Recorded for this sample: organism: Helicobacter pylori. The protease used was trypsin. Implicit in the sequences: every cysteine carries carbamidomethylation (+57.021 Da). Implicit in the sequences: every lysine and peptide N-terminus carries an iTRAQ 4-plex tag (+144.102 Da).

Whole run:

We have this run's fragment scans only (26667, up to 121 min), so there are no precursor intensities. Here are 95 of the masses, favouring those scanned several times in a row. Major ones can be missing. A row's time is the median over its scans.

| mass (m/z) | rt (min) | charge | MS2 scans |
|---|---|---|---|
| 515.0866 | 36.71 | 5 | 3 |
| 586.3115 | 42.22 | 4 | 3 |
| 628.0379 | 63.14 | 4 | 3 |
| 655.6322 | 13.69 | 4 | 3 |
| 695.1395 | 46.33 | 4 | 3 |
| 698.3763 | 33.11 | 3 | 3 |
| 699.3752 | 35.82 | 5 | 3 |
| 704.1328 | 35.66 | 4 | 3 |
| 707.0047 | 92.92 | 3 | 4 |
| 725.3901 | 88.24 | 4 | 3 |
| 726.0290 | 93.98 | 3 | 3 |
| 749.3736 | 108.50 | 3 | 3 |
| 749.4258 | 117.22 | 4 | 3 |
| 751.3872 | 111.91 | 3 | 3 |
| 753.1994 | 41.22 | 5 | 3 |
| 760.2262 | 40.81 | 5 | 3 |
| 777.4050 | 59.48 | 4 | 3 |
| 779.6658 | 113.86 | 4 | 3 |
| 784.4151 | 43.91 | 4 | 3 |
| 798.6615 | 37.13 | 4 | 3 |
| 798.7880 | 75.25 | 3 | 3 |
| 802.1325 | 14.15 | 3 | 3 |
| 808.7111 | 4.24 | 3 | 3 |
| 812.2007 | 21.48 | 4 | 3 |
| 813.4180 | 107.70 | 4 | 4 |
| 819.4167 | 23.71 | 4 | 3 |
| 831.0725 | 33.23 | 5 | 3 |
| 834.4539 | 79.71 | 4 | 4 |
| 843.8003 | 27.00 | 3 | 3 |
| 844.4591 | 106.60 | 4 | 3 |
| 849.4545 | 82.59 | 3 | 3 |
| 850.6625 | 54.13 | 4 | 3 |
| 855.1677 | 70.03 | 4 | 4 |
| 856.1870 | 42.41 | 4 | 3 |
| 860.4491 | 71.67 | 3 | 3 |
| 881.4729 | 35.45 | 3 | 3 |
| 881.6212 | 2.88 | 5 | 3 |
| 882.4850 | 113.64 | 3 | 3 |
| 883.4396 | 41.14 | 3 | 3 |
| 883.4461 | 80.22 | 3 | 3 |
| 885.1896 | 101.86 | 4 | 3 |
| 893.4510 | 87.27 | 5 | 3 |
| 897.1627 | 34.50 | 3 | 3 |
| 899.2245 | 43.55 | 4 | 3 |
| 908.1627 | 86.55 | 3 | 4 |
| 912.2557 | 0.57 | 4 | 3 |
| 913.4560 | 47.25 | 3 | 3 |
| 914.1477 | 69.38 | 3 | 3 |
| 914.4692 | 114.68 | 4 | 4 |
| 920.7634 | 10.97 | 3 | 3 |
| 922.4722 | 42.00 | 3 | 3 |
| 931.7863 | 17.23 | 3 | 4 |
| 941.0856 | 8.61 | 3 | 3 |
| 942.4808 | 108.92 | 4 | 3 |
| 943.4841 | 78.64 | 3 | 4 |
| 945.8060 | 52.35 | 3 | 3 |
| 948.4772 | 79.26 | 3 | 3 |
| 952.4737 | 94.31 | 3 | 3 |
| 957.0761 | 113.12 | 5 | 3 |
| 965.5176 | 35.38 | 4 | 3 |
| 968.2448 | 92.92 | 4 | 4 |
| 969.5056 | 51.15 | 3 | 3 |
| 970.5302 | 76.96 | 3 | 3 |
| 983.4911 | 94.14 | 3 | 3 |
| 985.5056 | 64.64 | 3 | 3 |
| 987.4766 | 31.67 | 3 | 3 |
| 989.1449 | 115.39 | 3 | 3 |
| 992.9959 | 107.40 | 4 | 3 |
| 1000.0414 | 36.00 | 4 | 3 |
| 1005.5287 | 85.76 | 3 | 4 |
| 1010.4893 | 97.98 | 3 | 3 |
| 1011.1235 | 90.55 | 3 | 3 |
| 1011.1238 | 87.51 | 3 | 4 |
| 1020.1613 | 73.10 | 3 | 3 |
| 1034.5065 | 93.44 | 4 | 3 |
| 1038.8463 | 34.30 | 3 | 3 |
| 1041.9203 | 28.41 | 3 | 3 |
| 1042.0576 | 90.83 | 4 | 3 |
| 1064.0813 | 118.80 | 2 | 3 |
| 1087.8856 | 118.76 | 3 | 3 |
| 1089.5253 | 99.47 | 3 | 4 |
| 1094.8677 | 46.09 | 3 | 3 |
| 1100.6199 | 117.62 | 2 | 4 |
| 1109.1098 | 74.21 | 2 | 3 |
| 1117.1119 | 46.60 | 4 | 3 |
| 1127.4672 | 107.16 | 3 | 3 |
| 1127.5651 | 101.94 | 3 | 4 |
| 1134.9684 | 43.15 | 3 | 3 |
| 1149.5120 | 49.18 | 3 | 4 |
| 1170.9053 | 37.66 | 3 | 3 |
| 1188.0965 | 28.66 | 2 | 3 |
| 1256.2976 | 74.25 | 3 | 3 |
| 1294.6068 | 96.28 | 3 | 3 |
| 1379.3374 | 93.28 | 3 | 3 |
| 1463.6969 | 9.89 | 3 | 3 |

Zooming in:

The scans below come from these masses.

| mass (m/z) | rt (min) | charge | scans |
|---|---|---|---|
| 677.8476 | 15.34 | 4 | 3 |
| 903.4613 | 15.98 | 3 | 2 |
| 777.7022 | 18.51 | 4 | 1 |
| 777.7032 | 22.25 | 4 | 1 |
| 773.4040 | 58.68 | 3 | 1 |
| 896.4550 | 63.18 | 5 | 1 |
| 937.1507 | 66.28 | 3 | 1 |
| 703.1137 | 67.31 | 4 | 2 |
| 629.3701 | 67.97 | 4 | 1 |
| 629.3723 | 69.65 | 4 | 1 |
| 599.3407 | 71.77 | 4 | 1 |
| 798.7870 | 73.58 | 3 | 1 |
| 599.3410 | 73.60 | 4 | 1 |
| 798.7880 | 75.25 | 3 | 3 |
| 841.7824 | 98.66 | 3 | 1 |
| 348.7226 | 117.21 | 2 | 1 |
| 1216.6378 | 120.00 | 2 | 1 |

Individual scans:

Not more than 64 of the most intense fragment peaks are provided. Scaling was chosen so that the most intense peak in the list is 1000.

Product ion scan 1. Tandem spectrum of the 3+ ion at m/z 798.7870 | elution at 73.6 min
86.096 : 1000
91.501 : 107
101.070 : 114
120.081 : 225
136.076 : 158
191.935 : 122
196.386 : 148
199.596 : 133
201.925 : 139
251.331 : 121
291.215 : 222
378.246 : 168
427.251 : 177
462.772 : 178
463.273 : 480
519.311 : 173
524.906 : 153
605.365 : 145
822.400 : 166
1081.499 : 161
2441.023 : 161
Matched peaks: L/I immonium = 86.096 | Q immonium = 101.070 | F immonium = 120.081 | Y immonium = 136.076 | y1 = 291.215 | y2 = 378.246 | b6^2 = 427.251 | b7^2 = 462.772 | b8^2 = 519.311 | y4 = 605.365
Proposed sequence: RPVVEQALYQFSNLLNSK
Confidence: 90%

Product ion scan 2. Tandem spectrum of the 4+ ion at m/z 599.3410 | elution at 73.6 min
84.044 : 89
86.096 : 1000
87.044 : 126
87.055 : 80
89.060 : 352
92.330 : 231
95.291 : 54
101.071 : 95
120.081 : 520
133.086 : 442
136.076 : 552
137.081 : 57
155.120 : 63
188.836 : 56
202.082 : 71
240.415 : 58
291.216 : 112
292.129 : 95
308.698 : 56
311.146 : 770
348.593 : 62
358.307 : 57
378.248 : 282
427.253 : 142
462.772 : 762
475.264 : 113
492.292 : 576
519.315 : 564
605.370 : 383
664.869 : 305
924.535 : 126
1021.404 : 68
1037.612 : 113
The same neutral mass as scan 1, at another charge and at about the same time. The peaks in common include scan 1's b6^2, b7^2, b8^2, y1, y2 and y4.
Matched peaks: E-18 immonium = 84.044 | L/I immonium = 86.096 | N immonium = 87.055 | Q immonium = 101.071 | F immonium = 120.081 | Y immonium = 136.076 | internal SN = 202.082 | y1 = 291.216 | internal YQ = 292.129 | y2 = 378.248 | b6^2 = 427.253 | b7^2 = 462.772 | y3-17 = 475.264 | y3 = 492.292 | b8^2 = 519.315 | y4 = 605.370 | b10^2 = 664.869 | b7 = 924.535 | b8 = 1037.612
Proposed sequence: RPVVEQALYQFSNLLNSK
Confidence: 90%

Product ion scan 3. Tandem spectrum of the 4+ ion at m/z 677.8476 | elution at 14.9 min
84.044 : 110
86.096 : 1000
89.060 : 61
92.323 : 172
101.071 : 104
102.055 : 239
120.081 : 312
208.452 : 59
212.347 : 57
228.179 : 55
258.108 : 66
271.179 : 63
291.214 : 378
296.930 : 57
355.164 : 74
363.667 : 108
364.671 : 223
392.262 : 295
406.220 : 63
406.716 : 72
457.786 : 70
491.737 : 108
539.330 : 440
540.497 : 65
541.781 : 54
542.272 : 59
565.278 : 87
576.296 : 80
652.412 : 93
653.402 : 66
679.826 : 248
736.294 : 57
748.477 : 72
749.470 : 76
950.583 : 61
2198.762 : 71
Matched peaks: E-18 immonium = 84.044 | L/I immonium = 86.096 | Q immonium = 101.071 | E immonium = 102.055 | F immonium = 120.081 | internal EQ = 258.108 | y1 = 291.214 | y2 = 392.262 | b8^2 = 491.737 | y3 = 539.330 | b9^2 = 565.278 | y4 = 652.412
Proposed sequence: LHDVNSDGFLDEQELEALFTK
Confidence: 90%

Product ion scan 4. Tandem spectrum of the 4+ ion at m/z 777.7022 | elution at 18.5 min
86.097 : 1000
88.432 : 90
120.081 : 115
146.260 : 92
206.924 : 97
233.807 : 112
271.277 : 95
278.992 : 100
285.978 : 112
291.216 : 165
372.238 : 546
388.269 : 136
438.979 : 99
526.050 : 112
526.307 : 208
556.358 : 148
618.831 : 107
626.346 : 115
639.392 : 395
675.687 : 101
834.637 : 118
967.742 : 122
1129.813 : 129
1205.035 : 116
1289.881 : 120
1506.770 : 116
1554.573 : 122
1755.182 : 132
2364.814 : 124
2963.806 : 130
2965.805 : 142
Matched peaks: L/I immonium = 86.097 | F immonium = 120.081 | y1 = 291.216 | b3 = 372.238 | y2 = 388.269 | b5 = 526.307 | y4 = 556.358 | b6 = 639.392
Proposed sequence: AGVPGIPPN(+0.98)STLVFDVELLDVKPAPK picked at isotope +1
Confidence: 35%
Could also be: AGVPGIPPNSTLVFDVELLDVKPAPK picked at isotope +2, probability 25%
A deamidated peptide is hard to tell from a heavier isotope of the unmodified one.

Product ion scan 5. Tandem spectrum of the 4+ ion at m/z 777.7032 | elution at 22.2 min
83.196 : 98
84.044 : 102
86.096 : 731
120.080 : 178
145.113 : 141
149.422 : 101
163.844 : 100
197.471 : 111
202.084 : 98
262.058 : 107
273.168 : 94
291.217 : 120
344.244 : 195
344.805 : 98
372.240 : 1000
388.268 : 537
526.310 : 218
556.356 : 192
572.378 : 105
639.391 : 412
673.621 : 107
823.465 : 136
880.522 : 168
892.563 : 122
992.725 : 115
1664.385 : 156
Matched peaks: E-18 immonium = 84.044 | L/I immonium = 86.096 | F immonium = 120.080 | internal NS = 202.084 | b2 = 273.168 | y1 = 291.217 | a3 = 344.244 | b3 = 372.240 | y2 = 388.268 | b5 = 526.310 | y4 = 556.356 | b6 = 639.391
Proposed sequence: AGVPGIPPNSTLVFDVELLDVKPAPK picked at isotope +2
Confidence: 50%
Could also be: AGVPGIPPN(+0.98)STLVFDVELLDVKPAPK picked at isotope +1, probability 40%
A deamidated peptide is hard to tell from a heavier isotope of the unmodified one.

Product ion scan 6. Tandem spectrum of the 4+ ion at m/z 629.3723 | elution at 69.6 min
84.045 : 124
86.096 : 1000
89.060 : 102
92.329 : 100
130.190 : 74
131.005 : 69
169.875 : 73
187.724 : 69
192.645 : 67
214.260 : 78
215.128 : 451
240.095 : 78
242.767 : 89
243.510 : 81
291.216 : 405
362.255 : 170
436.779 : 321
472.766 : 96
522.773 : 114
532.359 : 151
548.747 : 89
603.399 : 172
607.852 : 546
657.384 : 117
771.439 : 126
Matched peaks: E-18 immonium = 84.045 | L/I immonium = 86.096 | y1 = 291.216 | y2 = 362.255 | b5^2 = 436.779 | y4 = 532.359 | y5 = 603.399 | b8^2 = 607.852 | b9^2 = 657.384 | b11^2 = 771.439
Proposed sequence: KLINDVQDVLDEQLAGLAK
Confidence: 90%

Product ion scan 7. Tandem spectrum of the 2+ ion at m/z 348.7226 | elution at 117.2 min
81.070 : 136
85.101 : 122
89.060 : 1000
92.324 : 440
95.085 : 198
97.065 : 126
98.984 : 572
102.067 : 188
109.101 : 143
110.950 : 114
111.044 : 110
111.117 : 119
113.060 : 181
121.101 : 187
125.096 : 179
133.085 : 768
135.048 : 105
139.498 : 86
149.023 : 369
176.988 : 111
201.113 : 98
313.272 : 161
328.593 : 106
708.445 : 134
Matched peaks: none
Proposed sequence: no reliable match

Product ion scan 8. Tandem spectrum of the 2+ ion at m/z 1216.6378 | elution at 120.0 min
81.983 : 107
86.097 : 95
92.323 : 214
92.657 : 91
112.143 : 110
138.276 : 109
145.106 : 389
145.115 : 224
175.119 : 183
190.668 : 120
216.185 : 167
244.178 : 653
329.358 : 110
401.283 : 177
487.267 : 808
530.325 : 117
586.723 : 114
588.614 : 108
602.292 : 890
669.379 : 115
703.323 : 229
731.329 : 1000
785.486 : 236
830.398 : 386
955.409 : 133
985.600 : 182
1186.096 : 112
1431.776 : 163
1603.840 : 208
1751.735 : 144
Matched peaks: L/I immonium = 86.097 | y1 = 175.119 | a1 = 216.185 | b1 = 244.178 | y3 = 401.283 | b3 = 487.267 | y4 = 530.325 | b4 = 602.292 | b5 = 731.329 | y7 = 785.486 | b6 = 830.398 | y9 = 985.600
Proposed sequence: VQDDEVGDGTTSVTVLAAELLR
Confidence: 90%

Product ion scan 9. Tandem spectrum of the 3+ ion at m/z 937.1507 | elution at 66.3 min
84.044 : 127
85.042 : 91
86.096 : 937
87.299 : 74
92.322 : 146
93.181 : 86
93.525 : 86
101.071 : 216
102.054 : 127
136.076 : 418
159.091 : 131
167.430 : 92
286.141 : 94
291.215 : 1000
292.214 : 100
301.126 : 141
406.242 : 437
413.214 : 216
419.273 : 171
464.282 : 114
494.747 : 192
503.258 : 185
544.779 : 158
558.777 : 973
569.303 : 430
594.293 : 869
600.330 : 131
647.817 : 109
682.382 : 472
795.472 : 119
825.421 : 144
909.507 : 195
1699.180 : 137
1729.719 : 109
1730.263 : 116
Matched peaks: E-18 immonium = 84.044 | L/I immonium = 86.096 | Q immonium = 101.071 | E immonium = 102.054 | Y immonium = 136.076 | W immonium = 159.091 | internal VDA = 286.141 | y1 = 291.215 | y2 = 406.242 | b6^2 = 413.214 | b7^2 = 494.747 | b8^2 = 558.777 | y3 = 569.303 | b9^2 = 594.293 | y4 = 682.382 | y5 = 795.472 | b6 = 825.421 | y6 = 909.507
Proposed sequence: VHTVEDYQAIVDAEWNILYDK
Confidence: 99%

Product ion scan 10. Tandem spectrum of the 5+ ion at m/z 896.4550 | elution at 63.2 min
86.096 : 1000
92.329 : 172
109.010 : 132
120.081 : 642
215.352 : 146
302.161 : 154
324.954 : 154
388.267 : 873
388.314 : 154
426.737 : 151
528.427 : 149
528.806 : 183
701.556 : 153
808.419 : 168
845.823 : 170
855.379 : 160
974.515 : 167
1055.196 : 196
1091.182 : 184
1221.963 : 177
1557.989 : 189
Matched peaks: none
Proposed sequence: unassigned

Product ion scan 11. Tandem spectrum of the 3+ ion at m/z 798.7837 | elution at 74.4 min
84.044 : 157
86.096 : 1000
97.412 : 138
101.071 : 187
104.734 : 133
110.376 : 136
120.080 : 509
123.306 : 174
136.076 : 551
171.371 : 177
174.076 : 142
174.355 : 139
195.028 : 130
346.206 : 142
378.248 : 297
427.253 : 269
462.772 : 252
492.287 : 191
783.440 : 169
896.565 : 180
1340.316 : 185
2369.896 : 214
The same neutral mass as scan 2, at another charge. Shared peaks include that scan's b6^2, b7^2, y2 and y3.
Matched peaks: E-18 immonium = 84.044 | L/I immonium = 86.096 | Q immonium = 101.071 | F immonium = 120.080 | Y immonium = 136.076 | y2 = 378.248 | b6^2 = 427.253 | b7^2 = 462.772 | y3 = 492.287
Proposed sequence: RPVVEQALYQFSNLLNSK
Confidence: 60%

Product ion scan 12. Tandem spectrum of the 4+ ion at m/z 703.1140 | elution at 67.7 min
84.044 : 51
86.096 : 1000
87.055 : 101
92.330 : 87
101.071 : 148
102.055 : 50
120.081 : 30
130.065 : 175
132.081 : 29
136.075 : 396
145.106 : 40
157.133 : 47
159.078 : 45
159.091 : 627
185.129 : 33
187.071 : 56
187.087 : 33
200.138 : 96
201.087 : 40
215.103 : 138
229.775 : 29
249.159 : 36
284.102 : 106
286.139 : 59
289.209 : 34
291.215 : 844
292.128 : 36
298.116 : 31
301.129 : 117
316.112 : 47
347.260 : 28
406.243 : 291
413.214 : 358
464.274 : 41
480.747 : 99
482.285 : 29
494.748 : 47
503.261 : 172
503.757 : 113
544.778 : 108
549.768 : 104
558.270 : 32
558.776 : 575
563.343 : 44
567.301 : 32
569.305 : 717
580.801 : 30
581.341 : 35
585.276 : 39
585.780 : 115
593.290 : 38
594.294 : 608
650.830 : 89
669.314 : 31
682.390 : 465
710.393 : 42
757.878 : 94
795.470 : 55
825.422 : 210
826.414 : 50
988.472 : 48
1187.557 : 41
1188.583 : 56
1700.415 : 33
Same neutral mass as scan 9, in a different charge state. Shared peaks include scan 9's b7^2, b8^2, b9^2, y1, y2, y3, y4 and y5.
Matched peaks: E-18 immonium = 84.044 | L/I immonium = 86.096 | N immonium = 87.055 | Q immonium = 101.071 | E immonium = 102.055 | Y immonium = 136.075 | internal AI-28 = 157.133 | internal DA-28 = 159.078 | W immonium = 159.091 | internal AI = 185.129 | internal DA = 187.071 | internal AE = 201.087 | internal VD = 215.103 | internal VDA = 286.139 | y1 = 291.215 | internal YQ = 292.128 | internal WN = 301.129 | internal DAE = 316.112 | y2 = 406.243 | b6^2 = 413.214 | b3-18 = 464.274 | b3 = 482.285 | b7^2 = 494.748 | b8-18^2 = 549.768 | b8^2 = 558.776 | b4-18 = 563.343 | y3 = 569.305 | b9-17^2 = 585.780 | b9^2 = 594.294 | b10^2 = 650.830 | y4 = 682.390 | b5 = 710.393 | b12^2 = 757.878 | y5 = 795.470 | b6 = 825.422 | b7 = 988.472
Proposed sequence: VHTVEDYQAIVDAEWNILYDK
Confidence: 99%

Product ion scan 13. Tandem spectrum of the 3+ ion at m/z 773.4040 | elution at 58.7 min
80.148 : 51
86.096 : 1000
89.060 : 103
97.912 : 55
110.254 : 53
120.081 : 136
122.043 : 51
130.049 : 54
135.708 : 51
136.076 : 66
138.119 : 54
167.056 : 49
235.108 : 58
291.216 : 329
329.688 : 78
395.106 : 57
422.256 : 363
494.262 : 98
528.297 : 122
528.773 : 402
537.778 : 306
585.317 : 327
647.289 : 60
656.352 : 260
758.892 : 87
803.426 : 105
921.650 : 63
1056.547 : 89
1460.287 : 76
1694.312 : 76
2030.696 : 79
Matched peaks: L/I immonium = 86.096 | F immonium = 120.081 | Y immonium = 136.076 | internal AY = 235.108 | y1 = 291.216 | b4^2 = 329.688 | y2 = 422.256 | b7^2 = 494.262 | b8-18^2 = 528.773 | b8^2 = 537.778 | y3 = 585.317 | y4 = 656.352 | y5 = 803.426 | b8-18 = 1056.547
Proposed sequence: RLEDLSESIVNDFAYMK
Confidence: 99%

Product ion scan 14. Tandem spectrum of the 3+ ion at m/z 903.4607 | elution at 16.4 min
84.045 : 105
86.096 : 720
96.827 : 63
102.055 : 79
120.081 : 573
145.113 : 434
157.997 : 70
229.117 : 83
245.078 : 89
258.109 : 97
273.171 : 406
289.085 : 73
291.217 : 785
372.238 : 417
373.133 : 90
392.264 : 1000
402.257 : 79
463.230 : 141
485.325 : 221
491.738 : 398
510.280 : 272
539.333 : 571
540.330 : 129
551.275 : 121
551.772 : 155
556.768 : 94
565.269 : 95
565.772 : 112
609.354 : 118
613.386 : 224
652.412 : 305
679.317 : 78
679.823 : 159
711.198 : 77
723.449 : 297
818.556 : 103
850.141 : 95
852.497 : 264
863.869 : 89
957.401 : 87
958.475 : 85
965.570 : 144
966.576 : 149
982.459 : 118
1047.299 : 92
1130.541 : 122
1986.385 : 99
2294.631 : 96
Same neutral mass as scan 3, at another charge. The peaks in common include that scan's b8^2, b9^2, y1, y2, y3 and y4.
Matched peaks: E-18 immonium = 84.045 | L/I immonium = 86.096 | E immonium = 102.055 | F immonium = 120.081 | internal LD = 229.117 | internal DE = 245.078 | internal EQ = 258.109 | y1 = 291.217 | internal DEQ = 373.133 | y2 = 392.264 | b7^2 = 463.230 | b8^2 = 491.738 | b3 = 510.280 | y3 = 539.333 | b9-17^2 = 556.768 | b9^2 = 565.269 | b9^2 iso1 = 565.772 | b4 = 609.354 | y4 = 652.412 | b11^2 = 679.317 | y5 = 723.449 | y6 = 852.497 | y7 = 965.570 | y7 iso1 = 966.576 | b8 = 982.459
Proposed sequence: LHDVNSDGFLDEQELEALFTK
Confidence: 99%

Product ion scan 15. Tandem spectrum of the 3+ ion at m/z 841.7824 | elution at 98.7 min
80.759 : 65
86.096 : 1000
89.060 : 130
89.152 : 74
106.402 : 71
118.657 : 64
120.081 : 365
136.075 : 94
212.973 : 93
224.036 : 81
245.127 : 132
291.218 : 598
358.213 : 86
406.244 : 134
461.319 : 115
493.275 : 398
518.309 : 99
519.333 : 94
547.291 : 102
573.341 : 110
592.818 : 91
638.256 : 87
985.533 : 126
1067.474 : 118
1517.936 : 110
Matched peaks: L/I immonium = 86.096 | F immonium = 120.081 | y1 = 291.218 | internal PFI = 358.213 | y2 = 406.244 | y3 = 519.333 | b4 = 573.341 | b9 = 985.533
Proposed sequence: VSLELGGNAPFIVFDDADLDK
Confidence: 90%

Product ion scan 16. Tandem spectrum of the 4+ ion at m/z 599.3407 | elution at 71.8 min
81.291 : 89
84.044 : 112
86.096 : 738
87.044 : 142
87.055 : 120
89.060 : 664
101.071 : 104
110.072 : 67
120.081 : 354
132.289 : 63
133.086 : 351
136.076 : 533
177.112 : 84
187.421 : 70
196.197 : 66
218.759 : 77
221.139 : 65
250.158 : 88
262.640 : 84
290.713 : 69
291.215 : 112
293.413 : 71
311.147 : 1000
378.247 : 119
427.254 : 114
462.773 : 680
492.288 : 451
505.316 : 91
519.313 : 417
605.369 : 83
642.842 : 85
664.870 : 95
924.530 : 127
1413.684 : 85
The same precursor as scan 2, but 2 min earlier. The peaks in common include that scan's b7, b7^2, b8^2, b10^2, y1, y2, y3 and y4.
Matched peaks: E-18 immonium = 84.044 | L/I immonium = 86.096 | N immonium = 87.055 | Q immonium = 101.071 | F immonium = 120.081 | Y immonium = 136.076 | y1 = 291.215 | y2 = 378.247 | b6^2 = 427.254 | b7^2 = 462.773 | y3 = 492.288 | b8^2 = 519.313 | y4 = 605.369 | b10^2 = 664.870 | b7 = 924.530
Proposed sequence: RPVVEQALYQFSNLLNSK
Confidence: 90%

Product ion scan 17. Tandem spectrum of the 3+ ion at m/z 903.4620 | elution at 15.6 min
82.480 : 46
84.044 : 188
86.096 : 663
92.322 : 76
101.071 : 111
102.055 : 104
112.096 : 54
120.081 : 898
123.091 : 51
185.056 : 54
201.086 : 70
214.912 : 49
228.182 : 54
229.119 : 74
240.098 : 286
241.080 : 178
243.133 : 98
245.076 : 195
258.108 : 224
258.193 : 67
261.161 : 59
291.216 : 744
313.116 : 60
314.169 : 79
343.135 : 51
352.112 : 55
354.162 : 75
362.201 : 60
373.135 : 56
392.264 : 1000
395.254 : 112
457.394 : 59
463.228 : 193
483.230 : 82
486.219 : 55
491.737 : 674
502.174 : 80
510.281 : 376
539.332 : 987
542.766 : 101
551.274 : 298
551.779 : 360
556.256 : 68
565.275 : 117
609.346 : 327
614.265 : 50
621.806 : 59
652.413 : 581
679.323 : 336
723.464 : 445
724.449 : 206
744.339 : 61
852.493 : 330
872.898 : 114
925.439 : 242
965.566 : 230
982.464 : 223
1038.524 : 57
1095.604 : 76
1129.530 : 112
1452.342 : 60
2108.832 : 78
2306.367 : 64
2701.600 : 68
Same neutral mass as scan 3, at another charge. Recurring here: that scan's b8^2, b9^2, y1, y2, y3 and y4.
Matched peaks: E-18 immonium = 84.044 | L/I immonium = 86.096 | Q immonium = 101.071 | E immonium = 102.055 | F immonium = 120.081 | internal EA = 201.086 | internal LD = 229.119 | internal EQ-18 = 240.098 | internal EL = 243.133 | internal DE = 245.076 | internal EQ = 258.108 | b1 = 258.193 | y3-18^2 = 261.161 | y1 = 291.216 | internal LEA = 314.169 | b5^2 = 362.201 | internal DEQ = 373.135 | y2 = 392.264 | b2 = 395.254 | b7^2 = 463.228 | b8-17^2 = 483.230 | internal LDEQ = 486.219 | b8^2 = 491.737 | internal DEQE = 502.174 | b3 = 510.281 | y3 = 539.332 | b9^2 = 565.275 | b4 = 609.346 | b10^2 = 621.806 | y4 = 652.413 | b11^2 = 679.323 | y5 = 723.464 | y6 = 852.493 | b7 = 925.439 | y7 = 965.566 | b8 = 982.464 | b9 = 1129.530
Proposed sequence: LHDVNSDGFLDEQELEALFTK
Confidence: 99%

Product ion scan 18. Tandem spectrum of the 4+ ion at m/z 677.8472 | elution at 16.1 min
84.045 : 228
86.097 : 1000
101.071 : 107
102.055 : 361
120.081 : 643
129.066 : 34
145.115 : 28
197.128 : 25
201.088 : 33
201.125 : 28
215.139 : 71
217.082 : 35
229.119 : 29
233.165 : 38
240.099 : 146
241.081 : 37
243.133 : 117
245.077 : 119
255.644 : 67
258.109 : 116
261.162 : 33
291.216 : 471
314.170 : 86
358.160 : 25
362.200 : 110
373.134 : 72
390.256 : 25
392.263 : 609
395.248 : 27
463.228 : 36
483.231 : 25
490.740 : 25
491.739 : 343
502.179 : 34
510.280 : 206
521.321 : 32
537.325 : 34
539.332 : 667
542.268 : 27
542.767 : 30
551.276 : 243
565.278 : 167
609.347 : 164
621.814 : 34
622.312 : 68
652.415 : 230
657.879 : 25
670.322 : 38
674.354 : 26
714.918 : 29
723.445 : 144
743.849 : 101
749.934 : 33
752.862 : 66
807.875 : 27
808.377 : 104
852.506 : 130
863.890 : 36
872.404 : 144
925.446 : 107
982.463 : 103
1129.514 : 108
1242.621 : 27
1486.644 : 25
The same neutral mass as scan 14, at another charge and at about the same time. Recurring here: that scan's b8^2, b9^2, y1, y2, y3, y4, y5 and y6.
Matched peaks: E-18 immonium = 84.045 | L/I immonium = 86.097 | Q immonium = 101.071 | E immonium = 102.055 | F immonium = 120.081 | internal EA = 201.088 | internal LD-28 = 201.125 | internal EL-28 = 215.139 | internal DE-28 = 217.082 | internal LD = 229.119 | internal EQ-18 = 240.099 | internal EL = 243.133 | internal DE = 245.077 | b3^2 = 255.644 | internal EQ = 258.109 | y3-18^2 = 261.162 | y1 = 291.216 | internal LEA = 314.170 | internal LDE = 358.160 | b5^2 = 362.200 | internal DEQ = 373.134 | y2 = 392.263 | b2 = 395.248 | b7^2 = 463.228 | b8-17^2 = 483.231 | b8^2 = 491.739 | internal DEQE = 502.179 | b3 = 510.280 | y3-18 = 521.321 | y3 = 539.332 | b9^2 = 565.278 | b4 = 609.347 | b10^2 = 621.814 | y4 = 652.415 | b11-18^2 = 670.322 | y5 = 723.445 | b12^2 = 743.849 | b13^2 = 807.875 | y6 = 852.506 | b14-17^2 = 863.890 | b14^2 = 872.404 | b7 = 925.446 | b8 = 982.463 | b10 = 1242.621
Proposed sequence: LHDVNSDGFLDEQELEALFTK
Confidence: 99%

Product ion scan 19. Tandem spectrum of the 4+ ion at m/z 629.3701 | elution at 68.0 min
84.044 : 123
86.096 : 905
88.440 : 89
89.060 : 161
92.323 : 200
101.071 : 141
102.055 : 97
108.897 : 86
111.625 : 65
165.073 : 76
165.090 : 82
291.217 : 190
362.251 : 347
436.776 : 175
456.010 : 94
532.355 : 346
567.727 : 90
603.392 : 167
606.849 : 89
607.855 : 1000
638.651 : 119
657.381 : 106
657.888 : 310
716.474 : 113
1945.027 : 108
The same precursor as scan 6, but 2 min earlier. Shared peaks include that scan's b5^2, b8^2, b9^2, y1, y2, y4 and y5.
Matched peaks: E-18 immonium = 84.044 | L/I immonium = 86.096 | Q immonium = 101.071 | E immonium = 102.055 | y1 = 291.217 | y2 = 362.251 | b5^2 = 436.776 | y4 = 532.355 | y5 = 603.392 | b8^2 = 607.855 | b9^2 = 657.381 | y6 = 716.474
Proposed sequence: KLINDVQDVLDEQLAGLAK
Confidence: 90%

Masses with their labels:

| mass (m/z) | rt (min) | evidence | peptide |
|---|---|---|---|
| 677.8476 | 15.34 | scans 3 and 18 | LHDVNSDGFLDEQELEALFTK |
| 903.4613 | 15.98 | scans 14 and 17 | LHDVNSDGFLDEQELEALFTK |
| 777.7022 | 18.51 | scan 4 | AGVPGIPPN(+0.98)STLVFDVELLDVKPAPK picked at isotope +1 (only a guess) |
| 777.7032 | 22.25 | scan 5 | AGVPGIPPNSTLVFDVELLDVKPAPK picked at isotope +2 (uncertain) |
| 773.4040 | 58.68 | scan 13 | RLEDLSESIVNDFAYMK |
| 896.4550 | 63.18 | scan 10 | unknown |
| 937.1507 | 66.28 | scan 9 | VHTVEDYQAIVDAEWNILYDK |
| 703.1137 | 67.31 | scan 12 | VHTVEDYQAIVDAEWNILYDK |
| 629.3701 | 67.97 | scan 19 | KLINDVQDVLDEQLAGLAK |
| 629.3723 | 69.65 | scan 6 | KLINDVQDVLDEQLAGLAK |
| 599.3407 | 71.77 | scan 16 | RPVVEQALYQFSNLLNSK |
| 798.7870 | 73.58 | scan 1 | RPVVEQALYQFSNLLNSK |
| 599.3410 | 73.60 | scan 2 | RPVVEQALYQFSNLLNSK |
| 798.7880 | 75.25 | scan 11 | RPVVEQALYQFSNLLNSK (uncertain) |
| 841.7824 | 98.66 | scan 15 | VSLELGGNAPFIVFDDADLDK |
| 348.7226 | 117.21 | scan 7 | unknown |
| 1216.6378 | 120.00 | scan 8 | VQDDEVGDGTTSVTVLAAELLR |